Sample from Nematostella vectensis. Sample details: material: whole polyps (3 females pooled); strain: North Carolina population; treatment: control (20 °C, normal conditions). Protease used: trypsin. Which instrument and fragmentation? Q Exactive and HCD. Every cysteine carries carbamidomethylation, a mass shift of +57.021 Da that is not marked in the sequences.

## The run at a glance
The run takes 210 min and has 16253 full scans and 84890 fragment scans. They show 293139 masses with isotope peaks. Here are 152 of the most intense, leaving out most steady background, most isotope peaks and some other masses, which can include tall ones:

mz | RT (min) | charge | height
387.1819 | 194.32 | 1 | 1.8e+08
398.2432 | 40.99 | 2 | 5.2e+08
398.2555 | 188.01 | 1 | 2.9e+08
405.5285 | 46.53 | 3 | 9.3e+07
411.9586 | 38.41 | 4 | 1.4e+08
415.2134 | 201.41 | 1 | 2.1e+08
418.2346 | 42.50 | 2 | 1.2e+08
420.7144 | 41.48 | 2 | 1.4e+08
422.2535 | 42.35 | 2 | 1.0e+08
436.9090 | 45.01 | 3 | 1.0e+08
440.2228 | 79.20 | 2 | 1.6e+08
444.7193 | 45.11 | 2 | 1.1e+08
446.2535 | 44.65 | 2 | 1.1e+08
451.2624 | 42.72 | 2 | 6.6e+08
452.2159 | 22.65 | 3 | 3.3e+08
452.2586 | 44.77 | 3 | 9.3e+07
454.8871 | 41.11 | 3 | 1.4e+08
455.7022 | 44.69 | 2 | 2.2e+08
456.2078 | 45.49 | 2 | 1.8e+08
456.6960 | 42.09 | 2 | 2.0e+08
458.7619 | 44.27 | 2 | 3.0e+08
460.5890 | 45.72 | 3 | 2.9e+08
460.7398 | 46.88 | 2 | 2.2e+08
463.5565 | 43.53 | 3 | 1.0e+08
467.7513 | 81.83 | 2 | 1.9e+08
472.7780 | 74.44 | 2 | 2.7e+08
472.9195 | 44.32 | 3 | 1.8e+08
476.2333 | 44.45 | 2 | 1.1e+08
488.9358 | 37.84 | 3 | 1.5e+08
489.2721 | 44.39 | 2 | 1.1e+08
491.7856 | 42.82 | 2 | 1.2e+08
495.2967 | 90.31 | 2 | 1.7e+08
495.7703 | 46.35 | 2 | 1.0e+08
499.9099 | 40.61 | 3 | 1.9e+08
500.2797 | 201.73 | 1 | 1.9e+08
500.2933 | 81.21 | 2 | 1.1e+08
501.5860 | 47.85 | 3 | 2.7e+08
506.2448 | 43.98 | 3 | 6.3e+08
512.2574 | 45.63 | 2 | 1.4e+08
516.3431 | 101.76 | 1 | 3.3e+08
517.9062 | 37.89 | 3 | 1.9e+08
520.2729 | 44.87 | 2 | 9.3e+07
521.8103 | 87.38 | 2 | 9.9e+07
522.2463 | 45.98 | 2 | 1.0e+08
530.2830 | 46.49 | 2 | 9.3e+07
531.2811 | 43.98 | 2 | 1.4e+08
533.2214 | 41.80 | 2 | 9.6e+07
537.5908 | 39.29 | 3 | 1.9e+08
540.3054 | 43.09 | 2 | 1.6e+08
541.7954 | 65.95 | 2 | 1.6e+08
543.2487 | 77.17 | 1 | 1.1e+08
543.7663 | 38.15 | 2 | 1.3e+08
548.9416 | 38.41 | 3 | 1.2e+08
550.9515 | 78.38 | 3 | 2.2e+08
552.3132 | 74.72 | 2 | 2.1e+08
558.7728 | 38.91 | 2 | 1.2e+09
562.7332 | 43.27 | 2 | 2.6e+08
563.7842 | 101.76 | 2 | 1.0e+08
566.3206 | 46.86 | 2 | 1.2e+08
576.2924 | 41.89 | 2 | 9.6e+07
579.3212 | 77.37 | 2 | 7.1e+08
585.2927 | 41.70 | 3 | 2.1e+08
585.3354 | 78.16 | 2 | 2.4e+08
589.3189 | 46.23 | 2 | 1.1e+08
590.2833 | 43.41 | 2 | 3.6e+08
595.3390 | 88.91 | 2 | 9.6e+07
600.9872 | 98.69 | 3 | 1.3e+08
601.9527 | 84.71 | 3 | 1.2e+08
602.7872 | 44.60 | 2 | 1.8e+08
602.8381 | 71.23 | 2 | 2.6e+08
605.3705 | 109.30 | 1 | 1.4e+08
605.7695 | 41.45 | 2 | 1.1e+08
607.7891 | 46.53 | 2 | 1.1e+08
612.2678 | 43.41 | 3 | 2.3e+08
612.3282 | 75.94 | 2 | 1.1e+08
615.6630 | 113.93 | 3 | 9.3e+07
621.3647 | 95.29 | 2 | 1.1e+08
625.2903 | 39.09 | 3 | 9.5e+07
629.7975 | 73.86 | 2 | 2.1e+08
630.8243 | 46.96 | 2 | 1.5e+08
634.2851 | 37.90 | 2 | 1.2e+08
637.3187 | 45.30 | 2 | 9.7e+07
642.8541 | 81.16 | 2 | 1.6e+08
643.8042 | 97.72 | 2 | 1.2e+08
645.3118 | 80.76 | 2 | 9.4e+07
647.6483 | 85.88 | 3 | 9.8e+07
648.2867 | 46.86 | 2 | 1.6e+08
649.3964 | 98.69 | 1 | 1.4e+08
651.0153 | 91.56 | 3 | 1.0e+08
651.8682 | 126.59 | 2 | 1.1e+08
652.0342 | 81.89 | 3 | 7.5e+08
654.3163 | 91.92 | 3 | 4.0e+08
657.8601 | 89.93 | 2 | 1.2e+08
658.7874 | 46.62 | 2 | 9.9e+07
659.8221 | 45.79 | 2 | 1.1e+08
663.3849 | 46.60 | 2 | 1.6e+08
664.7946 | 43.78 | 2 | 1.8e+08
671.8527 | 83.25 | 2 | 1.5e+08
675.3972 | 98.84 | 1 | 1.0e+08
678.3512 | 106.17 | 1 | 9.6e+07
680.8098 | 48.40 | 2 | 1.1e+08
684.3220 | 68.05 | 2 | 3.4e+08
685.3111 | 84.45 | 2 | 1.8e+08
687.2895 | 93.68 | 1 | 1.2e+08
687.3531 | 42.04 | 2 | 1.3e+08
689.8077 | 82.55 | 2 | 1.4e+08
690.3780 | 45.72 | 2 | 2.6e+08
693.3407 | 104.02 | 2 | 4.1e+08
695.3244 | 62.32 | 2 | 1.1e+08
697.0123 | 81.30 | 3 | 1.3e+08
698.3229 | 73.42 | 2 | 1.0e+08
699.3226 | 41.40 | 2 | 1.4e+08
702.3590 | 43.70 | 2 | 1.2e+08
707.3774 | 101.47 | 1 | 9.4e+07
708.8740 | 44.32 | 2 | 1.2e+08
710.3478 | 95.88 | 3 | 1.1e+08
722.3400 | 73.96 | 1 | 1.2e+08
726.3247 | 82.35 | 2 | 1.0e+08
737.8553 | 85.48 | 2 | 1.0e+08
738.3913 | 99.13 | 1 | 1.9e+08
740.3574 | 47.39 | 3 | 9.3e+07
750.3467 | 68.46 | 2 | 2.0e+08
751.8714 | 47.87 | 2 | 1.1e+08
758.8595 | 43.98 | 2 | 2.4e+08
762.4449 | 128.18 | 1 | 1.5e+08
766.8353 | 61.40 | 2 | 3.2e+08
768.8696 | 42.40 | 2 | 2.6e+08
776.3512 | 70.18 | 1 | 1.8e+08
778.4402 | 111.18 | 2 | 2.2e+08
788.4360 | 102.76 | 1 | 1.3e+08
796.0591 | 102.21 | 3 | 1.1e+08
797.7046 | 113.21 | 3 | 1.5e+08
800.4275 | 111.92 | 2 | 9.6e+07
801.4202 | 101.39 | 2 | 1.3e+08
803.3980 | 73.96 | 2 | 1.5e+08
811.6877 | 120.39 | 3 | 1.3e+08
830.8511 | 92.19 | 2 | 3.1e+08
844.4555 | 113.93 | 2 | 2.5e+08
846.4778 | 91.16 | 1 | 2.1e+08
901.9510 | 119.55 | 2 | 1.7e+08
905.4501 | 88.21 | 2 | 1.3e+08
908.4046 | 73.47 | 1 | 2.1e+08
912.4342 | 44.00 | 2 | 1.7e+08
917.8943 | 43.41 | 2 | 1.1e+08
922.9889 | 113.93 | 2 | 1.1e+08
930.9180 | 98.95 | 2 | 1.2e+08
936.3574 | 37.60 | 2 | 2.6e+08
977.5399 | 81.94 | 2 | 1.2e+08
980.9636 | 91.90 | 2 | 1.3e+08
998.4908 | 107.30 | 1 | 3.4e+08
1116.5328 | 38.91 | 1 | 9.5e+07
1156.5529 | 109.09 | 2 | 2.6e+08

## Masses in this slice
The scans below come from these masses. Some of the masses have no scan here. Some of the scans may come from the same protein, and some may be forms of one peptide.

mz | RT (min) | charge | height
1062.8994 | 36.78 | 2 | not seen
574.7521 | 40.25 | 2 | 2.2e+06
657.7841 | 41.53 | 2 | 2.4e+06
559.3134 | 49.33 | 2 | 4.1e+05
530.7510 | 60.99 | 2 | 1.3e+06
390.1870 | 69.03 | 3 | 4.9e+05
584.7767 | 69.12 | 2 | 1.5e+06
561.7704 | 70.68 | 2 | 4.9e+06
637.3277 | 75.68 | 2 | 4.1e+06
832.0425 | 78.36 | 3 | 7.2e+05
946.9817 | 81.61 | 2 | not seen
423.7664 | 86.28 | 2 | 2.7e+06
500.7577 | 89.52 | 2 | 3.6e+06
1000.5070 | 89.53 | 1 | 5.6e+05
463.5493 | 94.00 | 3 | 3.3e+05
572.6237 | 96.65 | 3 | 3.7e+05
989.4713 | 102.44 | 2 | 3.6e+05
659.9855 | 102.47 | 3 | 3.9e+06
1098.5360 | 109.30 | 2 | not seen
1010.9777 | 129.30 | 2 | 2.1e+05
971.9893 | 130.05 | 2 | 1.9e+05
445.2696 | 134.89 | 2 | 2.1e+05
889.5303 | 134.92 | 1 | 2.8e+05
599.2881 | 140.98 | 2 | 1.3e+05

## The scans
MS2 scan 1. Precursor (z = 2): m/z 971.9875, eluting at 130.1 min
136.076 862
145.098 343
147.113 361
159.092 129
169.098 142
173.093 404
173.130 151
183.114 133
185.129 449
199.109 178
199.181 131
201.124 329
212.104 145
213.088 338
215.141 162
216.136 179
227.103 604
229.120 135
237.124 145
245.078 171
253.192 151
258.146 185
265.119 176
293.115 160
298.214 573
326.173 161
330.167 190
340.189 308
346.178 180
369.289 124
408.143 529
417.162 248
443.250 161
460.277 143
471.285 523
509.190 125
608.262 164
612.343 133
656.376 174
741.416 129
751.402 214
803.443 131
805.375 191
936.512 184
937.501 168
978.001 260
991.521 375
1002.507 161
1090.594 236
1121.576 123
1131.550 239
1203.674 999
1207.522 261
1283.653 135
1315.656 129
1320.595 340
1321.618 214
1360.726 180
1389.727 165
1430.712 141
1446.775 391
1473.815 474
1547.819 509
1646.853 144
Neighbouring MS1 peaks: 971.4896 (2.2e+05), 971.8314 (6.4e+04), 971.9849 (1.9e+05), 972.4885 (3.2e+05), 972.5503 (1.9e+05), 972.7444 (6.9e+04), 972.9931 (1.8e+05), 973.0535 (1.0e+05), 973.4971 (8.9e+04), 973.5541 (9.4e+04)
Putative IDs:
* VTYEDMPAVFTIEDAIK with an M+1 precursor (70%)
* another sequence or form (30%)
Annotated peaks:
136.076 862 Imm-Y
145.098 343 ?
147.113 361 y1
159.092 129 ?
169.098 142 ?
173.093 404 ?
173.130 151 a2
183.114 133 b2-H2O
185.129 449 ?
199.109 178 ?
199.181 131 ?
201.124 329 b2
212.104 145 ?
213.088 338 ?
215.141 162 ?
216.136 179 ?
227.103 604 ?
229.120 135 ?
237.124 145 ?
245.078 171 ?
253.192 151 ?
258.146 185 ?
265.119 176 ?
293.115 160 ?
298.214 573 ?
326.173 161 ?
330.167 190 ?
340.189 308 ?
346.178 180 b3-H2O
369.289 124 ?
408.143 529 int YED
417.162 248 ?
443.250 161 ?
460.277 143 ?
471.285 523 ?
509.190 125 int TYED
608.262 164 b5
612.343 133 ?
656.376 174 ?
741.416 129 ?
751.402 214 ?
803.443 131 ?
805.375 191 ?
936.512 184 y8
937.501 168 ?
978.001 260 ?
991.521 375 ?
1002.507 161 ?
1090.594 236 ?
1121.576 123 ?
1131.550 239 ?
1203.674 999 y11
1207.522 261 ?
1283.653 135 ?
1315.656 129 ?
1320.595 340 ?
1321.618 214 ?
1360.726 180 ?
1389.727 165 ?
1430.712 141 ?
1446.775 391 ?
1473.815 474 ?
1547.819 509 ?
1646.853 144 ?

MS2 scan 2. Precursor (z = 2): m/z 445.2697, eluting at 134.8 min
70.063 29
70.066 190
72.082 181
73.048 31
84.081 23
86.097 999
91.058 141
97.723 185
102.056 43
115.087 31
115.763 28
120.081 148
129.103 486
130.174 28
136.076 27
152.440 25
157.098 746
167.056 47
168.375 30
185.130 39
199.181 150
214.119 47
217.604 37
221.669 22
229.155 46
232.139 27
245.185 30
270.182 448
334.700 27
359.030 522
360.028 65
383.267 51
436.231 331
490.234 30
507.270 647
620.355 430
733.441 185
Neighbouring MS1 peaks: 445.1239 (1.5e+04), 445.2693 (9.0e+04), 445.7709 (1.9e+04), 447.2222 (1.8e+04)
Putative IDs:
* (carb)-ILIAGFGR (90%)
Annotated peaks:
70.063 29 ?
70.066 190 ?
72.082 181 ?
73.048 31 ?
84.081 23 ?
86.097 999 Imm-L/I
91.058 141 ?
97.723 185 ?
102.056 43 ?
115.087 31 ?
115.763 28 ?
120.081 148 Imm-F
129.103 486 a1
130.174 28 ?
136.076 27 ?
152.440 25 ?
157.098 746 b1
167.056 47 ?
168.375 30 ?
185.130 39 int IA
199.181 150 ?
214.119 47 ?
217.604 37 ?
221.669 22 ?
229.155 46 ?
232.139 27 y2
245.185 30 ?
270.182 448 b2
334.700 27 ?
359.030 522 ?
360.028 65 ?
383.267 51 b3
436.231 331 y4
490.234 30 ?
507.270 647 y5
620.355 430 y6
733.441 185 y7

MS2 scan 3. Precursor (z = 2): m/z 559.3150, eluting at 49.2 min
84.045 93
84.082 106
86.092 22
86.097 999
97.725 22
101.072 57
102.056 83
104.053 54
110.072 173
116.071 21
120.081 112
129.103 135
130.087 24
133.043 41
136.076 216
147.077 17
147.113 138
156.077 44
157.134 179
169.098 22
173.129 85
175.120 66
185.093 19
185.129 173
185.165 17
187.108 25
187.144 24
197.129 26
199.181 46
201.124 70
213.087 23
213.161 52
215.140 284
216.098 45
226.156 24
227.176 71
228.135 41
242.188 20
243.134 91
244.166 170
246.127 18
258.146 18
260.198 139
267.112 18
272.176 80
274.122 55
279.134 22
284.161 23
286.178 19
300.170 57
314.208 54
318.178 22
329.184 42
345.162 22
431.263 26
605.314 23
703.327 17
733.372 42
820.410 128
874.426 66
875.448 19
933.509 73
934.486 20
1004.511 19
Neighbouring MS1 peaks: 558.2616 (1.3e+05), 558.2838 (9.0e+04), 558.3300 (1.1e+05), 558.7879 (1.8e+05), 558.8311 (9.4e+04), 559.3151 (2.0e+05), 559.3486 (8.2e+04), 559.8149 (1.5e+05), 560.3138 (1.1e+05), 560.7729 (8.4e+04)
Putative IDs:
* LALSQTEDIK (99%)
Annotated peaks:
84.045 93 Imm-E-H2O
84.082 106 Imm-K-NH3
86.092 22 ?
86.097 999 Imm-L/I
97.725 22 ?
101.072 57 Imm-Q
102.056 83 Imm-E
104.053 54 ?
110.072 173 ?
116.071 21 ?
120.081 112 ?
129.103 135 y1-H2O
130.087 24 y1-NH3
133.043 41 ?
136.076 216 ?
147.077 17 ?
147.113 138 y1
156.077 44 ?
157.134 179 a2
169.098 22 ?
173.129 85 ?
175.120 66 ?
185.093 19 ?
185.129 173 b2
185.165 17 ?
187.108 25 ?
187.144 24 ?
197.129 26 ?
199.181 46 ?
201.124 70 ?
213.087 23 ?
213.161 52 ?
215.140 284 ?
216.098 45 ?
226.156 24 ?
227.176 71 ?
228.135 41 ?
242.188 20 y2-H2O
243.134 91 ?
244.166 170 ?
246.127 18 ?
258.146 18 ?
260.198 139 y2
267.112 18 ?
272.176 80 ?
274.122 55 ?
279.134 22 ?
284.161 23 ?
286.178 19 ?
300.170 57 ?
314.208 54 ?
318.178 22 ?
329.184 42 int LSQ
345.162 22 ?
431.263 26 ?
605.314 23 y5
703.327 17 ?
733.372 42 y6
820.410 128 y7
874.426 66 ?
875.448 19 ?
933.509 73 ?
934.486 20 ?
1004.511 19 ?

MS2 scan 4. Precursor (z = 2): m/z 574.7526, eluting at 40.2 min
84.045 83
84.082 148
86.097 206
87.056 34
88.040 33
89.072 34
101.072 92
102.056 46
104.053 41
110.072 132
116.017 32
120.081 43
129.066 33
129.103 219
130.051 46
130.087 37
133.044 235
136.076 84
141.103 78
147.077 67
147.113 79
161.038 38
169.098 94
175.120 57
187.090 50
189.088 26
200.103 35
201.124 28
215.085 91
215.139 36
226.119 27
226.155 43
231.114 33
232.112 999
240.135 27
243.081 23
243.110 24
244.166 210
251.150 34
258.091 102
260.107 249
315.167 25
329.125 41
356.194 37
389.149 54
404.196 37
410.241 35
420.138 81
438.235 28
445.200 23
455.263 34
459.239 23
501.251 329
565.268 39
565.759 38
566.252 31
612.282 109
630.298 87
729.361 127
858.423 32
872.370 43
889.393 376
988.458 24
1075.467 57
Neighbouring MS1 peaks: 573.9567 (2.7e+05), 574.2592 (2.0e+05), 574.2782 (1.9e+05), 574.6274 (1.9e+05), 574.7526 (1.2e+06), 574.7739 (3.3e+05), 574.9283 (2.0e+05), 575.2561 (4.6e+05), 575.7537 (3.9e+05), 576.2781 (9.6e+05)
Putative IDs:
* CVCVEPCPK (99%)
Annotated peaks:
84.045 83 Imm-E-H2O
84.082 148 Imm-K-NH3
86.097 206 ?
87.056 34 ?
88.040 33 ?
89.072 34 ?
101.072 92 ?
102.056 46 Imm-E
104.053 41 ?
110.072 132 ?
116.017 32 ?
120.081 43 ?
129.066 33 ?
129.103 219 y1-H2O
130.051 46 ?
130.087 37 y1-NH3
133.044 235 a1
136.076 84 ?
141.103 78 ?
147.077 67 ?
147.113 79 y1
161.038 38 ?
169.098 94 ?
175.120 57 ?
187.090 50 ?
189.088 26 ?
200.103 35 ?
201.124 28 ?
215.085 91 ?
215.139 36 ?
226.119 27 ?
226.155 43 y2-H2O
231.114 33 ?
232.112 999 a2
240.135 27 ?
243.081 23 ?
243.110 24 ?
244.166 210 y2
251.150 34 ?
258.091 102 int PC
260.107 249 b2
315.167 25 ?
329.125 41 ?
356.194 37 ?
389.149 54 int CVE
404.196 37 y3
410.241 35 ?
420.138 81 b3
438.235 28 ?
445.200 23 y7 2+
455.263 34 ?
459.239 23 ?
501.251 329 y4
565.268 39 ?
565.759 38 ?
566.252 31 ?
612.282 109 y5-H2O
630.298 87 y5
729.361 127 y6
858.423 32 ?
872.370 43 y7-NH3
889.393 376 y7
988.458 24 y8
1075.467 57 ?

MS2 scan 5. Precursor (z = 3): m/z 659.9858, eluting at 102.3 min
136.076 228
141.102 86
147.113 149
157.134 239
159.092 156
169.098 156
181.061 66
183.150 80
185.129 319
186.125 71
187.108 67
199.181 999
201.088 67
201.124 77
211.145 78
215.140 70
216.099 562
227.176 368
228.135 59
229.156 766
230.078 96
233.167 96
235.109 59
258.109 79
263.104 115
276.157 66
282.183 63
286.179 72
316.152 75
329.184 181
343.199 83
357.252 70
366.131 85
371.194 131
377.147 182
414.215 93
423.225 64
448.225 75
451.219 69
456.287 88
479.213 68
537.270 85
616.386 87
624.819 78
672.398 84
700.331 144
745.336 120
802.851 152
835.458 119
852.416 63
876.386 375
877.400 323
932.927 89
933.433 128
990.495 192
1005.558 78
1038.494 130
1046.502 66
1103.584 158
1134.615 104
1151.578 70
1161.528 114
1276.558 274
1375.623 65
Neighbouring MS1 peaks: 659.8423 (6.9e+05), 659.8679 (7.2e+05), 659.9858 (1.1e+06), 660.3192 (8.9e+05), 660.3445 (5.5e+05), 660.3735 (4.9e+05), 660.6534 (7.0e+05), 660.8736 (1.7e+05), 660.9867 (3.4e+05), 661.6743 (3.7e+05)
Putative IDs:
* ILFDNVDDSMKYNFEK (99%)
Annotated peaks:
136.076 228 Imm-Y
141.102 86 ?
147.113 149 y1
157.134 239 ?
159.092 156 ?
169.098 156 ?
181.061 66 ?
183.150 80 ?
185.129 319 ?
186.125 71 ?
187.108 67 ?
199.181 999 a2
201.088 67 ?
201.124 77 ?
211.145 78 ?
215.140 70 ?
216.099 562 ?
227.176 368 b2
228.135 59 ?
229.156 766 ?
230.078 96 ?
233.167 96 ?
235.109 59 ?
258.109 79 ?
263.104 115 ?
276.157 66 y2
282.183 63 ?
286.179 72 ?
316.152 75 ?
329.184 181 ?
343.199 83 ?
357.252 70 ?
366.131 85 ?
371.194 131 ?
377.147 182 int FDN
414.215 93 ?
423.225 64 y3
448.225 75 ?
451.219 69 ?
456.287 88 ?
479.213 68 ?
537.270 85 y4
616.386 87 ?
624.819 78 ?
672.398 84 ?
700.331 144 y5
745.336 120 y12 2+
802.851 152 y13 2+
835.458 119 ?
852.416 63 ?
876.386 375 y14 2+
877.400 323 ?
932.927 89 y15 2+
933.433 128 y15 2+ iso1
990.495 192 ?
1005.558 78 ?
1038.494 130 ?
1046.502 66 y8
1103.584 158 ?
1134.615 104 ?
1151.578 70 ?
1161.528 114 y9
1276.558 274 y10
1375.623 65 y11

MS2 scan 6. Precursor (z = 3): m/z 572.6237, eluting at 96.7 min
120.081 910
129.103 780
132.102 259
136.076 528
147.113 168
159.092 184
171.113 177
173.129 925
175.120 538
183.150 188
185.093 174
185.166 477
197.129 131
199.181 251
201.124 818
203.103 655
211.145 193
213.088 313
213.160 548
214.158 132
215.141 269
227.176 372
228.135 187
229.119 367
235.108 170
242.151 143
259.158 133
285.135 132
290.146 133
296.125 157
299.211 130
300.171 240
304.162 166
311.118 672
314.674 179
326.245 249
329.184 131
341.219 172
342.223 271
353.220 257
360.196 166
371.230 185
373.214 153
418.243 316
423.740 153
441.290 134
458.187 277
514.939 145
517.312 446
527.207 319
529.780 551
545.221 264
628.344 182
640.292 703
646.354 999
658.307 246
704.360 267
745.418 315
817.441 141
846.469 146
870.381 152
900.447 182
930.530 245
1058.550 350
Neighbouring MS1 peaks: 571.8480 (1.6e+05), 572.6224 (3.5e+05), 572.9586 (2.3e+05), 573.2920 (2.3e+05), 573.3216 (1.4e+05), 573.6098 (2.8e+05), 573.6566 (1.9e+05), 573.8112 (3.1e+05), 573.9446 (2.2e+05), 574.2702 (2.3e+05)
Putative IDs:
* (ac)-MHFSIPDTVEVKDR (99%)
Annotated peaks:
120.081 910 Imm-F
129.103 780 ?
132.102 259 ?
136.076 528 ?
147.113 168 ?
159.092 184 ?
171.113 177 ?
173.129 925 int SI-CO
175.120 538 y1
183.150 188 int IP-CO
185.093 174 int PD-CO
185.166 477 ?
197.129 131 ?
199.181 251 ?
201.124 818 int SI
203.103 655 ?
211.145 193 int IP
213.088 313 int PD
213.160 548 ?
214.158 132 ?
215.141 269 ?
227.176 372 ?
228.135 187 ?
229.119 367 int VE
235.108 170 int FS
242.151 143 ?
259.158 133 y4 2+
285.135 132 int HF
290.146 133 y2
296.125 157 ?
299.211 130 ?
300.171 240 ?
304.162 166 ?
311.118 672 b2
314.674 179 y5-H2O 2+
326.245 249 ?
329.184 131 ?
341.219 172 ?
342.223 271 ?
353.220 257 ?
360.196 166 ?
371.230 185 ?
373.214 153 y6 2+
418.243 316 y3
423.740 153 y7 2+
441.290 134 ?
458.187 277 b3
514.939 145 y13 3+
517.312 446 y4
527.207 319 b4-H2O
529.780 551 y9 2+
545.221 264 b4
628.344 182 y5-H2O
640.292 703 b5-H2O
646.354 999 y5
658.307 246 b5
704.360 267 ?
745.418 315 y6
817.441 141 ?
846.469 146 y7
870.381 152 b7
900.447 182 ?
930.530 245 ?
1058.550 350 y9

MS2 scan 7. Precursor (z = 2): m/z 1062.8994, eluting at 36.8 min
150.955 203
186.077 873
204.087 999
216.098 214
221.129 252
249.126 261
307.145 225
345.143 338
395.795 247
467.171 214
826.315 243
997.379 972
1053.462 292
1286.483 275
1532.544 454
Putative IDs:
* TFTNESCCQGNSGGGTCCK (90%)
Annotated peaks:
150.955 203 ?
186.077 873 ?
204.087 999 ?
216.098 214 int TN
221.129 252 a2
249.126 261 b2
307.145 225 y2
345.143 338 int TNE
395.795 247 ?
467.171 214 y3
826.315 243 y8
997.379 972 y10
1053.462 292 ?
1286.483 275 ?
1532.544 454 y14

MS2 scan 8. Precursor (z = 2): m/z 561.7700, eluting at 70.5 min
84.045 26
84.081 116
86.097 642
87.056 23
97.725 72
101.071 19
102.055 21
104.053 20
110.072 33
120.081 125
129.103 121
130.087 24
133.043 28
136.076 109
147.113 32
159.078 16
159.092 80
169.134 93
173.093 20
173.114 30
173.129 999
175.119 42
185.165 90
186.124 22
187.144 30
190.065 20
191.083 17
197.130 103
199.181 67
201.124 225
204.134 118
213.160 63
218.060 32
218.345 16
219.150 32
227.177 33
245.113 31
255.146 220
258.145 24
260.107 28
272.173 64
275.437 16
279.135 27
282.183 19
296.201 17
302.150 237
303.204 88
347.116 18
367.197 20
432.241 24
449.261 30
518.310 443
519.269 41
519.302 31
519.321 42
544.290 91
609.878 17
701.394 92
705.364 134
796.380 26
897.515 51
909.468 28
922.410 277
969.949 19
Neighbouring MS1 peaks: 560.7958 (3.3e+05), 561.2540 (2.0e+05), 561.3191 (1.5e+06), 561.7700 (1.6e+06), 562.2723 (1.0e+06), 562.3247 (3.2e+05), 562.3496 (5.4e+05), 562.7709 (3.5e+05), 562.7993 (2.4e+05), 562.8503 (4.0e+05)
Putative IDs:
* SLGCWSEVGK (99%)
Annotated peaks:
84.045 26 Imm-E-H2O
84.081 116 Imm-K-NH3
86.097 642 Imm-L/I
87.056 23 ?
97.725 72 ?
101.071 19 ?
102.055 21 Imm-E
104.053 20 ?
110.072 33 ?
120.081 125 ?
129.103 121 y1-H2O
130.087 24 y1-NH3
133.043 28 Imm-C(cam)
136.076 109 ?
147.113 32 y1
159.078 16 ?
159.092 80 Imm-W
169.134 93 ?
173.093 20 ?
173.114 30 ?
173.129 999 a2
175.119 42 ?
185.165 90 ?
186.124 22 y2-H2O
187.144 30 ?
190.065 20 int GC-CO
191.083 17 ?
197.130 103 ?
199.181 67 ?
201.124 225 b2
204.134 118 y2
213.160 63 ?
218.060 32 int GC
218.345 16 ?
219.150 32 ?
227.177 33 ?
245.113 31 ?
255.146 220 ?
258.145 24 b3
260.107 28 ?
272.173 64 ?
275.437 16 ?
279.135 27 ?
282.183 19 ?
296.201 17 ?
302.150 237 ?
303.204 88 y3
347.116 18 int CW
367.197 20 ?
432.241 24 y4
449.261 30 ?
518.310 443 ?
519.269 41 ?
519.302 31 ?
519.321 42 ?
544.290 91 ?
609.878 17 ?
701.394 92 ?
705.364 134 y6
796.380 26 ?
897.515 51 ?
909.468 28 ?
922.410 277 y8
969.949 19 ?

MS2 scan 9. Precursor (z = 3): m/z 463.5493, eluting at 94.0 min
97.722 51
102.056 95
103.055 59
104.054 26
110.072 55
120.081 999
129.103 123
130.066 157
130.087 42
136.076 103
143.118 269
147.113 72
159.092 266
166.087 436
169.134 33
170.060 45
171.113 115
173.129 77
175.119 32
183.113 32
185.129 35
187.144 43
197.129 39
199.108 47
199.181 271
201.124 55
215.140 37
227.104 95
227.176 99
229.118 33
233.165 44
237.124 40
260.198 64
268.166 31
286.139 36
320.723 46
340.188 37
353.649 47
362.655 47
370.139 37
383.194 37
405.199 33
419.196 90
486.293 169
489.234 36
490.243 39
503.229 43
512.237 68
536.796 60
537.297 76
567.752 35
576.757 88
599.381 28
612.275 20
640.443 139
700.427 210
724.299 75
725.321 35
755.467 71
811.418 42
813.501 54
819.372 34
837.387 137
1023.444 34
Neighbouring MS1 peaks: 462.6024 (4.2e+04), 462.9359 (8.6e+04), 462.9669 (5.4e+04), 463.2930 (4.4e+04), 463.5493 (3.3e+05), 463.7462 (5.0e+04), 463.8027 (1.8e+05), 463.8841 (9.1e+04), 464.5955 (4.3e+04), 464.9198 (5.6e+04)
Putative IDs:
* EGDRHELWEAF (99%)
Annotated peaks:
97.722 51 ?
102.056 95 a1
103.055 59 ?
104.054 26 ?
110.072 55 Imm-H
120.081 999 Imm-F
129.103 123 ?
130.066 157 ?
130.087 42 ?
136.076 103 ?
143.118 269 ?
147.113 72 ?
159.092 266 Imm-W
166.087 436 y1
169.134 33 ?
170.060 45 ?
171.113 115 ?
173.129 77 ?
175.119 32 ?
183.113 32 ?
185.129 35 ?
187.144 43 ?
197.129 39 ?
199.108 47 ?
199.181 271 ?
201.124 55 ?
215.140 37 ?
227.104 95 ?
227.176 99 ?
229.118 33 ?
233.165 44 ?
237.124 40 y2
260.198 64 ?
268.166 31 ?
286.139 36 ?
320.723 46 ?
340.188 37 ?
353.649 47 b6-H2O 2+
362.655 47 b6 2+
370.139 37 ?
383.194 37 ?
405.199 33 ?
419.196 90 b7 2+
486.293 169 ?
489.234 36 ?
490.243 39 ?
503.229 43 b8-H2O 2+
512.237 68 b8 2+
536.796 60 ?
537.297 76 ?
567.752 35 b9-H2O 2+
576.757 88 b9 2+
599.381 28 ?
612.275 20 b10 2+
640.443 139 ?
700.427 210 ?
724.299 75 b6
725.321 35 ?
755.467 71 ?
811.418 42 ?
813.501 54 ?
819.372 34 b7-H2O
837.387 137 b7
1023.444 34 ?

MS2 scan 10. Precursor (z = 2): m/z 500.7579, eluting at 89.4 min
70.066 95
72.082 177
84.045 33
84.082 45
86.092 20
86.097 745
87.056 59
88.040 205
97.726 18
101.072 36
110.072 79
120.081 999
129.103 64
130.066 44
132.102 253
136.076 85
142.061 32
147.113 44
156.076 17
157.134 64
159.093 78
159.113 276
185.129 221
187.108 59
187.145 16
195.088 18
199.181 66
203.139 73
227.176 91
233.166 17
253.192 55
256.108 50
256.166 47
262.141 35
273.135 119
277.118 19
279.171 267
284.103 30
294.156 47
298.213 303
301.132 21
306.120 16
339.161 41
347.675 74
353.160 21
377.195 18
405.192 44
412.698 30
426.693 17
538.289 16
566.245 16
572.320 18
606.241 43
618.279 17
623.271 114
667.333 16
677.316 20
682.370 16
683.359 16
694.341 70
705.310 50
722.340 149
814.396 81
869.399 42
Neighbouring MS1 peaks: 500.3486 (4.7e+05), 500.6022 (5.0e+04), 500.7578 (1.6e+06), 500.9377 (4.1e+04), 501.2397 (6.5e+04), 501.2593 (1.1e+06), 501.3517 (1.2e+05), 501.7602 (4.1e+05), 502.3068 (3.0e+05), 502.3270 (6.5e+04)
Putative IDs:
* SVFEYLDK (99%)
Annotated peaks:
70.066 95 ?
72.082 177 Imm-V
84.045 33 Imm-E-H2O
84.082 45 Imm-K-NH3
86.092 20 ?
86.097 745 Imm-L/I
87.056 59 ?
88.040 205 Imm-D
97.726 18 ?
101.072 36 ?
110.072 79 ?
120.081 999 Imm-F
129.103 64 y1-H2O
130.066 44 ?
132.102 253 ?
136.076 85 Imm-Y
142.061 32 ?
147.113 44 y1
156.076 17 ?
157.134 64 ?
159.093 78 ?
159.113 276 a2
185.129 221 ?
187.108 59 b2
187.145 16 ?
195.088 18 ?
199.181 66 ?
203.139 73 ?
227.176 91 ?
233.166 17 ?
253.192 55 ?
256.108 50 ?
256.166 47 ?
262.141 35 y2
273.135 119 ?
277.118 19 int FE
279.171 267 ?
284.103 30 ?
294.156 47 ?
298.213 303 ?
301.132 21 ?
306.120 16 ?
339.161 41 ?
347.675 74 ?
353.160 21 ?
377.195 18 ?
405.192 44 ?
412.698 30 ?
426.693 17 ?
538.289 16 y4
566.245 16 ?
572.320 18 ?
606.241 43 ?
618.279 17 ?
623.271 114 ?
667.333 16 y5
677.316 20 ?
682.370 16 ?
683.359 16 ?
694.341 70 ?
705.310 50 ?
722.340 149 ?
814.396 81 y6
869.399 42 ?

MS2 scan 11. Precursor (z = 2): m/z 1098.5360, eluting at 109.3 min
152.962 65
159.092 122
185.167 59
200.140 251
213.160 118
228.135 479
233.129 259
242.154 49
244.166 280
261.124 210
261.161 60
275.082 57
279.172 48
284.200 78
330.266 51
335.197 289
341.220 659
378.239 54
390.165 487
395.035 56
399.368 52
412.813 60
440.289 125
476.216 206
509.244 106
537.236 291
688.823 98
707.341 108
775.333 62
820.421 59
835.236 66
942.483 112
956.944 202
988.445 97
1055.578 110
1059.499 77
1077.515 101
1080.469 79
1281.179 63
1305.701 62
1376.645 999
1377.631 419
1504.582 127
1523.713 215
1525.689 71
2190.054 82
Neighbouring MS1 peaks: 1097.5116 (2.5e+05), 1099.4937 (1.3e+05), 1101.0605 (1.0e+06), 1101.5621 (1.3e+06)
Putative IDs:
* LGIPYEFPGYAGEAEETQPK (90%)
Annotated peaks:
152.962 65 ?
159.092 122 ?
185.167 59 ?
200.140 251 ?
213.160 118 ?
228.135 479 ?
233.129 259 ?
242.154 49 ?
244.166 280 y2
261.124 210 ?
261.161 60 ?
275.082 57 ?
279.172 48 ?
284.200 78 b3
330.266 51 ?
335.197 289 ?
341.220 659 ?
378.239 54 ?
390.165 487 int PYE
395.035 56 ?
399.368 52 ?
412.813 60 ?
440.289 125 ?
476.216 206 ?
509.244 106 ?
537.236 291 int PYEF
688.823 98 y13 2+
707.341 108 ?
775.333 62 ?
820.421 59 b7
835.236 66 ?
942.483 112 ?
956.944 202 y17 2+
988.445 97 y9
1055.578 110 ?
1059.499 77 y10
1077.515 101 ?
1080.469 79 ?
1281.179 63 ?
1305.701 62 ?
1376.645 999 y13
1377.631 419 ?
1504.582 127 ?
1523.713 215 y14
1525.689 71 ?
2190.054 82 ?

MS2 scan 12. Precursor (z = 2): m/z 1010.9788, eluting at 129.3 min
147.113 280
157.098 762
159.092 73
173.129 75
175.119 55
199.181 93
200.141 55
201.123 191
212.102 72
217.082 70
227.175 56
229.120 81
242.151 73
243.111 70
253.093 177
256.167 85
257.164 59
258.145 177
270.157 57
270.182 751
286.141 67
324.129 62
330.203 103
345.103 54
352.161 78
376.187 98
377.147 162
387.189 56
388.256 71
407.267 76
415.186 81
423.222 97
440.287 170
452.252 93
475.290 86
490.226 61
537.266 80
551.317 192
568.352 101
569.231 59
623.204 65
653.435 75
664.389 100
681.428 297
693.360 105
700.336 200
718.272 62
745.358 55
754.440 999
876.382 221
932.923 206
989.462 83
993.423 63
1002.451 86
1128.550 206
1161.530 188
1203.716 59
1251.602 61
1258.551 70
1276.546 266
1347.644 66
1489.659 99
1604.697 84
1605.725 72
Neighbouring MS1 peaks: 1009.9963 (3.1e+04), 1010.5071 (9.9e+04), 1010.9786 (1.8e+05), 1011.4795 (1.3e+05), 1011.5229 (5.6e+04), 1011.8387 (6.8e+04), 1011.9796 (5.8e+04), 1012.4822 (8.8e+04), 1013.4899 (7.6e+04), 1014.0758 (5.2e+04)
Relative to scan 5, this peptide measures about 43.01 Da heavier. The peaks in common include scan 5's y1, y3, y4, y5, y9, y10, y14 2+ and y15 2+. Moved by the same mass: scan 5's b2 to 270.182.
Putative IDs:
* (carb)-ILFDNVDDSMKYNFEK (90%)
Annotated peaks:
147.113 280 y1
157.098 762 b1
159.092 73 ?
173.129 75 ?
175.119 55 ?
199.181 93 ?
200.141 55 ?
201.123 191 ?
212.102 72 ?
217.082 70 ?
227.175 56 ?
229.120 81 ?
242.151 73 ?
243.111 70 ?
253.093 177 ?
256.167 85 ?
257.164 59 ?
258.145 177 y2-H2O
270.157 57 ?
270.182 751 b2
286.141 67 ?
324.129 62 ?
330.203 103 ?
345.103 54 ?
352.161 78 ?
376.187 98 int LFD
377.147 162 int FDN
387.189 56 ?
388.256 71 ?
407.267 76 ?
415.186 81 ?
423.222 97 y3
440.287 170 ?
452.252 93 ?
475.290 86 ?
490.226 61 int LFDN
537.266 80 y4
551.317 192 ?
568.352 101 ?
569.231 59 ?
623.204 65 ?
653.435 75 ?
664.389 100 ?
681.428 297 ?
693.360 105 ?
700.336 200 y5
718.272 62 ?
745.358 55 ?
754.440 999 ?
876.382 221 y14 2+
932.923 206 y15 2+
989.462 83 ?
993.423 63 ?
1002.451 86 parent-NH3 2+
1128.550 206 ?
1161.530 188 y9
1203.716 59 ?
1251.602 61 ?
1258.551 70 y10-H2O
1276.546 266 y10
1347.644 66 ?
1489.659 99 y12
1604.697 84 y13
1605.725 72 ?

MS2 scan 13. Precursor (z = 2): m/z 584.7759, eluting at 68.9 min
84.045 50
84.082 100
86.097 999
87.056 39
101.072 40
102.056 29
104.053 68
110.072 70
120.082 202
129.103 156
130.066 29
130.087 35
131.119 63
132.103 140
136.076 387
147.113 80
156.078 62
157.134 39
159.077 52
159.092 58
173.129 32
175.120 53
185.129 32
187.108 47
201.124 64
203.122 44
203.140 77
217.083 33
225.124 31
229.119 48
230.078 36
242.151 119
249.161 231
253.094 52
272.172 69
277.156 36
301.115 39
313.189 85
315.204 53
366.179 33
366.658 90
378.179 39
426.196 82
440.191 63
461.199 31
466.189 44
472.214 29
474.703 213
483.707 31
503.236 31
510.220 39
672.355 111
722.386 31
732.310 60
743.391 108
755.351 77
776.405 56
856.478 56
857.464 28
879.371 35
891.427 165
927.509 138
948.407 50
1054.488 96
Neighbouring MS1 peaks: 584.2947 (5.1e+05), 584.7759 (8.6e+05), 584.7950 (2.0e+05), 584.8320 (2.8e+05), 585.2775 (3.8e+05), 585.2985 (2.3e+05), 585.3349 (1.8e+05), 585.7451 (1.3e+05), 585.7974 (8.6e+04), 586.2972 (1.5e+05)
Putative IDs:
* NYDNECLLK (98%)
Annotated peaks:
84.045 50 Imm-E-H2O
84.082 100 Imm-K-NH3
86.097 999 Imm-L/I
87.056 39 a1
101.072 40 ?
102.056 29 Imm-E
104.053 68 ?
110.072 70 ?
120.082 202 ?
129.103 156 y1-H2O
130.066 29 ?
130.087 35 y1-NH3
131.119 63 ?
132.103 140 ?
136.076 387 Imm-Y
147.113 80 y1
156.078 62 ?
157.134 39 ?
159.077 52 ?
159.092 58 ?
173.129 32 ?
175.120 53 ?
185.129 32 ?
187.108 47 ?
201.124 64 ?
203.122 44 ?
203.140 77 ?
217.083 33 ?
225.124 31 ?
229.119 48 ?
230.078 36 ?
242.151 119 ?
249.161 231 ?
253.094 52 ?
272.172 69 ?
277.156 36 ?
301.115 39 ?
313.189 85 ?
315.204 53 ?
366.179 33 ?
366.658 90 ?
378.179 39 ?
426.196 82 ?
440.191 63 ?
461.199 31 ?
466.189 44 ?
472.214 29 ?
474.703 213 ?
483.707 31 ?
503.236 31 ?
510.220 39 ?
672.355 111 ?
722.386 31 ?
732.310 60 ?
743.391 108 ?
755.351 77 ?
776.405 56 y6
856.478 56 ?
857.464 28 ?
879.371 35 ?
891.427 165 y7
927.509 138 ?
948.407 50 ?
1054.488 96 y8

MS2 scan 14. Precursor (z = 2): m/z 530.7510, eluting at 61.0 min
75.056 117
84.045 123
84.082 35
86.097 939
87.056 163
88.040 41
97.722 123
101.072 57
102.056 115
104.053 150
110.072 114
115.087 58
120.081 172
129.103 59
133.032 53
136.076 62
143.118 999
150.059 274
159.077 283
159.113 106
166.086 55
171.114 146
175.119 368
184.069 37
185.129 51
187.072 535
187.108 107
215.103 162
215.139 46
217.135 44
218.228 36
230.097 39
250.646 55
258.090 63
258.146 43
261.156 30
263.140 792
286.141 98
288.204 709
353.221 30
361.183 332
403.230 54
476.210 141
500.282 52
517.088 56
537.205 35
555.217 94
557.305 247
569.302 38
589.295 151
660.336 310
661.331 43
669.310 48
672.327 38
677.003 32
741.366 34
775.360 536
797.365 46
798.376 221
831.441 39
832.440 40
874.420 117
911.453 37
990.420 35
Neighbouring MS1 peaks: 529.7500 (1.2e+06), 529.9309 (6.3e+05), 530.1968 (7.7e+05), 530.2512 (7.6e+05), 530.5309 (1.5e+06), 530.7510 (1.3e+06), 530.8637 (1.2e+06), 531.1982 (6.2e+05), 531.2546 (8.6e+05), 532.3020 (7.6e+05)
Putative IDs:
* DAVDALDGER (99%)
Annotated peaks:
75.056 117 ?
84.045 123 Imm-E-H2O
84.082 35 ?
86.097 939 Imm-L/I
87.056 163 ?
88.040 41 a1
97.722 123 ?
101.072 57 ?
102.056 115 Imm-E
104.053 150 ?
110.072 114 ?
115.087 58 ?
120.081 172 ?
129.103 59 ?
133.032 53 ?
136.076 62 ?
143.118 999 ?
150.059 274 ?
159.077 283 a2
159.113 106 ?
166.086 55 ?
171.114 146 ?
175.119 368 y1
184.069 37 ?
185.129 51 ?
187.072 535 b2
187.108 107 ?
215.103 162 ?
215.139 46 ?
217.135 44 ?
218.228 36 ?
230.097 39 ?
250.646 55 ?
258.090 63 ?
258.146 43 a3
261.156 30 ?
263.140 792 ?
286.141 98 b3
288.204 709 ?
353.221 30 ?
361.183 332 y3
403.230 54 ?
476.210 141 y4
500.282 52 ?
517.088 56 ?
537.205 35 ?
555.217 94 ?
557.305 247 ?
569.302 38 ?
589.295 151 y5
660.336 310 y6
661.331 43 ?
669.310 48 ?
672.327 38 ?
677.003 32 ?
741.366 34 ?
775.360 536 y7
797.365 46 ?
798.376 221 ?
831.441 39 ?
832.440 40 ?
874.420 117 y8
911.453 37 ?
990.420 35 ?

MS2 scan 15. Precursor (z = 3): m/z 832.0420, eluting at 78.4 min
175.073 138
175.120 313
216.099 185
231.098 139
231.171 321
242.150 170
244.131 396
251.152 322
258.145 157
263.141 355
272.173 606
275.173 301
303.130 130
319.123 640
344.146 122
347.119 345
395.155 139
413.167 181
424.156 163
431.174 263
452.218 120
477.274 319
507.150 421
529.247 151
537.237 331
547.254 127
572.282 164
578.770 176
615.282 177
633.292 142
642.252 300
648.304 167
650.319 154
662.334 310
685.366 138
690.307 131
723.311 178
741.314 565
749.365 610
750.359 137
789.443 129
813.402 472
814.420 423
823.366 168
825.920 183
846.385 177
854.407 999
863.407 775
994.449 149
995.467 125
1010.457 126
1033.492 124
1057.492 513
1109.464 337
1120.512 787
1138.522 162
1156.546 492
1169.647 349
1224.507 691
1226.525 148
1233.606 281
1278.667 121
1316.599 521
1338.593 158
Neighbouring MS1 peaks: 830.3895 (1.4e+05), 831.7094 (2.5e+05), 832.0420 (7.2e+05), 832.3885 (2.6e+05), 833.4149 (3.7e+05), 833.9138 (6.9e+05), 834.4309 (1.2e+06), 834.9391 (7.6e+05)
Putative IDs:
* TSNDHSVISSQLDDMNSNCLQK with an M+1 precursor (99%)
Annotated peaks:
175.073 138 ?
175.120 313 ?
216.099 185 ?
231.098 139 ?
231.171 321 ?
242.150 170 ?
244.131 396 ?
251.152 322 ?
258.145 157 y2-NH3
263.141 355 ?
272.173 606 ?
275.173 301 y2
303.130 130 b3
319.123 640 ?
344.146 122 int LDD
347.119 345 ?
395.155 139 ?
413.167 181 ?
424.156 163 ?
431.174 263 ?
452.218 120 ?
477.274 319 ?
507.150 421 ?
529.247 151 ?
537.237 331 ?
547.254 127 ?
572.282 164 ?
578.770 176 b11 2+
615.282 177 ?
633.292 142 ?
642.252 300 b6
648.304 167 ?
650.319 154 ?
662.334 310 y5
685.366 138 ?
690.307 131 ?
723.311 178 b7-H2O
741.314 565 b7
749.365 610 y6
750.359 137 ?
789.443 129 ?
813.402 472 ?
814.420 423 ?
823.366 168 ?
825.920 183 ?
846.385 177 y7-NH3
854.407 999 b8
863.407 775 y7
994.449 149 y8
995.467 125 ?
1010.457 126 b10-H2O
1033.492 124 ?
1057.492 513 ?
1109.464 337 y9
1120.512 787 ?
1138.522 162 b11-H2O
1156.546 492 b11
1169.647 349 ?
1224.507 691 y10
1226.525 148 ?
1233.606 281 ?
1278.667 121 ?
1316.599 521 ?
1338.593 158 ?

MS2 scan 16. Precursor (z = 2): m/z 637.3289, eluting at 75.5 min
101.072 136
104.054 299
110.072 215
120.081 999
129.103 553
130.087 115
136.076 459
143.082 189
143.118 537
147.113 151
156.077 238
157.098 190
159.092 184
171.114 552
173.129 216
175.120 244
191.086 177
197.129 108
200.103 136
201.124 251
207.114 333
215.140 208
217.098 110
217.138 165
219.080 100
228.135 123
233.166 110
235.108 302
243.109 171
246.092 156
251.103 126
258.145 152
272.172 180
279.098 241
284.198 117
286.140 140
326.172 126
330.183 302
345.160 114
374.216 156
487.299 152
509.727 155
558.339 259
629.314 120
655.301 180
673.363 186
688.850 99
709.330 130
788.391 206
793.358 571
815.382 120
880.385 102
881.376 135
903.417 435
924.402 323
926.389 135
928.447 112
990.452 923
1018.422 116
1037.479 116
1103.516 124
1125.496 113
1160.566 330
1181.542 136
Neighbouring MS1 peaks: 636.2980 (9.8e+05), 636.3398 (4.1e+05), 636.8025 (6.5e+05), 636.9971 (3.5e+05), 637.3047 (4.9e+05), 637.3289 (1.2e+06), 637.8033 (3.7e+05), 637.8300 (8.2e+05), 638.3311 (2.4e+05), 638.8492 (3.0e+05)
Putative IDs:
* IGLSDDDALQAR (99%)
Annotated peaks:
101.072 136 Imm-Q
104.054 299 ?
110.072 215 ?
120.081 999 ?
129.103 553 ?
130.087 115 ?
136.076 459 ?
143.082 189 ?
143.118 537 a2
147.113 151 ?
156.077 238 ?
157.098 190 ?
159.092 184 ?
171.114 552 b2
173.129 216 ?
175.120 244 y1
191.086 177 ?
197.129 108 ?
200.103 136 ?
201.124 251 ?
207.114 333 ?
215.140 208 ?
217.098 110 ?
217.138 165 ?
219.080 100 ?
228.135 123 ?
233.166 110 ?
235.108 302 ?
243.109 171 ?
246.092 156 ?
251.103 126 ?
258.145 152 int GLS
272.172 180 ?
279.098 241 ?
284.198 117 b3
286.140 140 ?
326.172 126 ?
330.183 302 ?
345.160 114 ?
374.216 156 y3
487.299 152 y4
509.727 155 ?
558.339 259 y5
629.314 120 ?
655.301 180 ?
673.363 186 y6
688.850 99 ?
709.330 130 ?
788.391 206 y7
793.358 571 ?
815.382 120 ?
880.385 102 ?
881.376 135 ?
903.417 435 y8
924.402 323 ?
926.389 135 ?
928.447 112 ?
990.452 923 y9
1018.422 116 ?
1037.479 116 ?
1103.516 124 ?
1125.496 113 ?
1160.566 330 y11
1181.542 136 ?

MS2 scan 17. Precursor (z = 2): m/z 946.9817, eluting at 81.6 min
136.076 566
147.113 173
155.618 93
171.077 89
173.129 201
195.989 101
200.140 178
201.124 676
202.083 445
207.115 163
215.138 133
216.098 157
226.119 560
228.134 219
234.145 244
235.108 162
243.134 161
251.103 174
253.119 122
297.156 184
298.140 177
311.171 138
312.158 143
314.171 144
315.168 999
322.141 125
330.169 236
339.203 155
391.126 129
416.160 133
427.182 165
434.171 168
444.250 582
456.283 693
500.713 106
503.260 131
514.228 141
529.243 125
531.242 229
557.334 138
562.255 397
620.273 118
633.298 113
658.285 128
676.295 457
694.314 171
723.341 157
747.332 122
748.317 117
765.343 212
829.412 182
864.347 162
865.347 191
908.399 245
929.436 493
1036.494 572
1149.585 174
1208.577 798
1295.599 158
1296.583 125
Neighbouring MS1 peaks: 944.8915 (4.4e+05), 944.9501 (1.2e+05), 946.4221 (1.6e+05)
Putative IDs: no confident match

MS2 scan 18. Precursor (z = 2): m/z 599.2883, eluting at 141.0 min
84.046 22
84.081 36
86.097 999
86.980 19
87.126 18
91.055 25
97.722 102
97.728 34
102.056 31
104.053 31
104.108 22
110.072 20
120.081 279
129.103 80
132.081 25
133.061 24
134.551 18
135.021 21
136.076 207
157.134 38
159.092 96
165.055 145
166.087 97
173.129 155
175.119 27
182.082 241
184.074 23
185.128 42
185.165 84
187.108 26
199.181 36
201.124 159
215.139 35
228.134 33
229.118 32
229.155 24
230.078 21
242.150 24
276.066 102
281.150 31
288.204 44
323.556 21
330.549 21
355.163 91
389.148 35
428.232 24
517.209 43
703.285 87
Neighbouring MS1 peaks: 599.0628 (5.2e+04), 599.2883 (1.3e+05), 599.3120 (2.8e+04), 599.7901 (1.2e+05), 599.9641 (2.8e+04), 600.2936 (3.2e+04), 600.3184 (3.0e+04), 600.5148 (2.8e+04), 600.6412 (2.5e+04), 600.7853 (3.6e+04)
Putative IDs:
* DCLQWITVY (99%)
Annotated peaks:
84.046 22 Imm-Q-NH3
84.081 36 ?
86.097 999 Imm-L/I
86.980 19 ?
87.126 18 ?
91.055 25 ?
97.722 102 ?
97.728 34 ?
102.056 31 ?
104.053 31 ?
104.108 22 ?
110.072 20 ?
120.081 279 ?
129.103 80 ?
132.081 25 ?
133.061 24 ?
134.551 18 ?
135.021 21 ?
136.076 207 Imm-Y
157.134 38 ?
159.092 96 Imm-W
165.055 145 ?
166.087 97 ?
173.129 155 int TV-CO
175.119 27 ?
182.082 241 y1
184.074 23 ?
185.128 42 ?
185.165 84 ?
187.108 26 ?
199.181 36 ?
201.124 159 int TV
215.139 35 int IT
228.134 33 ?
229.118 32 ?
229.155 24 ?
230.078 21 ?
242.150 24 int LQ
276.066 102 b2
281.150 31 y2
288.204 44 ?
323.556 21 ?
330.549 21 ?
355.163 91 ?
389.148 35 b3
428.232 24 int LQW
517.209 43 b4
703.285 87 b5

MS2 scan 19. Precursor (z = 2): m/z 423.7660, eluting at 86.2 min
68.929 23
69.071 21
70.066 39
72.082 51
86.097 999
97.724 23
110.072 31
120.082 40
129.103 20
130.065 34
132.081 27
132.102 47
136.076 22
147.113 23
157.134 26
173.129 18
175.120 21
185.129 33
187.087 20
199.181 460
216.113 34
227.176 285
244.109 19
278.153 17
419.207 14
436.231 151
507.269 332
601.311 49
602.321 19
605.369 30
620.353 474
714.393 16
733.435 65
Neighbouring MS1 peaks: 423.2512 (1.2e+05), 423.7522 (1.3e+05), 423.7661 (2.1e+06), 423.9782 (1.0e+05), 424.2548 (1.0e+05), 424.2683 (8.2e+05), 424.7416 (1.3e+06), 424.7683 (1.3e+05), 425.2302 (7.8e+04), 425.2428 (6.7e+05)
Against scan 2, this peptide measures about 43.01 Da lighter. Shared peaks include scan 2's y4, y5, y6 and y7. Shifted by that mass: that scan's b2 to 227.176.
Putative IDs:
* ILIAGFGR (99%)
Annotated peaks:
68.929 23 ?
69.071 21 ?
70.066 39 ?
72.082 51 ?
86.097 999 Imm-L/I
97.724 23 ?
110.072 31 ?
120.082 40 Imm-F
129.103 20 ?
130.065 34 ?
132.081 27 ?
132.102 47 ?
136.076 22 ?
147.113 23 ?
157.134 26 int IA-CO
173.129 18 ?
175.120 21 y1
185.129 33 int IA
187.087 20 ?
199.181 460 a2
216.113 34 ?
227.176 285 b2
244.109 19 ?
278.153 17 ?
419.207 14 y4-NH3
436.231 151 y4
507.269 332 y5
601.311 49 ?
602.321 19 ?
605.369 30 ?
620.353 474 y6
714.393 16 ?
733.435 65 y7

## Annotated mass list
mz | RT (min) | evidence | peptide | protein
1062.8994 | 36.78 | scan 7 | TFTNESCCQGNSGGGTCCK | FAD-binding PCMH-type domain-containing protein (A7SR70)
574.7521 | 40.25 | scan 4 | CVCVEPCPK | Kazal-like domain-containing protein (A7S7B8)
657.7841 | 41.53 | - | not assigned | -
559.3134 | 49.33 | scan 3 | LALSQTEDIK | FAD-binding PCMH-type domain-containing protein (A7SR70)
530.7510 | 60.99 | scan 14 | DAVDALDGER | RRM domain-containing protein (A7T1I6)
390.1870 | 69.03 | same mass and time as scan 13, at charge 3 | NYDNECLLK | Kazal-like domain-containing protein (A7S7B8)
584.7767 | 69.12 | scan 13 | NYDNECLLK | Kazal-like domain-containing protein (A7S7B8)
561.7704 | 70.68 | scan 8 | SLGCWSEVGK | Metalloendopeptidase (A7S8W2)
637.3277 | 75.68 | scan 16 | IGLSDDDALQAR | Metalloendopeptidase (A7S8W2)
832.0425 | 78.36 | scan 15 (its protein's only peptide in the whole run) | TSNDHSVISSQLDDMNSNCLQK with an M+1 precursor | Uncharacterized protein (A7RQV5) (rests on one peptide)
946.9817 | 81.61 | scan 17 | not assigned | -
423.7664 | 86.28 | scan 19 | ILIAGFGR | Kazal-like domain-containing protein (A7S7B8)
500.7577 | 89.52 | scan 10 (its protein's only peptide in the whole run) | SVFEYLDK | Uncharacterized protein (A7RQV5) (rests on one peptide)
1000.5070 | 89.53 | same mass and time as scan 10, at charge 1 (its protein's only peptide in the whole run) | SVFEYLDK | Uncharacterized protein (A7RQV5) (rests on one peptide)
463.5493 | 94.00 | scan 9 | EGDRHELWEAF | RRM domain-containing protein (A7T1I6)
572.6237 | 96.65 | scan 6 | (ac)-MHFSIPDTVEVKDR | Sorting nexin-17 (A7SGL2)
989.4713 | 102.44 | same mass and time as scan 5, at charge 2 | ILFDNVDDSMKYNFEK | Metalloendopeptidase (A7S8W2)
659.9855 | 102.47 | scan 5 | ILFDNVDDSMKYNFEK | Metalloendopeptidase (A7S8W2)
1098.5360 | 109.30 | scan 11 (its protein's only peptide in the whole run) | LGIPYEFPGYAGEAEETQPK | RRM domain-containing protein (A7RRY1) (rests on one peptide)
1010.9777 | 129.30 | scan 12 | (carb)-ILFDNVDDSMKYNFEK | Metalloendopeptidase (A7S8W2)
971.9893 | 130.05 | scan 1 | VTYEDMPAVFTIEDAIK with an M+1 precursor (uncertain) | FAD-binding PCMH-type domain-containing protein (A7SR70), if the peptide is right
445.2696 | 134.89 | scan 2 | (carb)-ILIAGFGR | Kazal-like domain-containing protein (A7S7B8)
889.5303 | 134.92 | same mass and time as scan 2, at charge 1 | (carb)-ILIAGFGR | Kazal-like domain-containing protein (A7S7B8)
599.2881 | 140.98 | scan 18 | DCLQWITVY | Sorting nexin-17 (A7SGL2)

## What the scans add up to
- Scans 2, 4, 13 and 19: 3 peptides of Kazal-like domain-containing protein (NEMVEDRAFT_v1g107508, A7S7B8). These scans cover residues 203-211, 223-231 and 241-248 of its 450 residues.
- Scans 3 and 7: 2 peptides of FAD-binding PCMH-type domain-containing protein (NEMVEDRAFT_v1g192610, A7SR70). These scans cover residues 109-127 and 725-734 of its 1215 residues. Scan 1 may belong here too.
- Scans 5, 8, 12 and 16: 3 peptides of Metalloendopeptidase (NEMVEDRAFT_v1g109423, A7S8W2). These scans cover residues 31-40, 85-100 and 148-159 of its 167 residues.
- Scans 6 and 18: 2 peptides of Sorting nexin-17 (NEMVEDRAFT_v1g230183, A7SGL2). These scans cover residues 1-14 and 348-356 of its 435 residues.
- Scans 9 and 14: 2 peptides of RRM domain-containing protein (NEMVEDRAFT_v1g141808, A7T1I6). These scans cover residues 14-24 and 55-64 of its 116 residues.
- Scans 10 and 15: 2 peptides of Uncharacterized protein (NEMVEDRAFT_v1g240030, A7RQV5). These scans cover residues 417-424 and 448-469 of its 632 residues.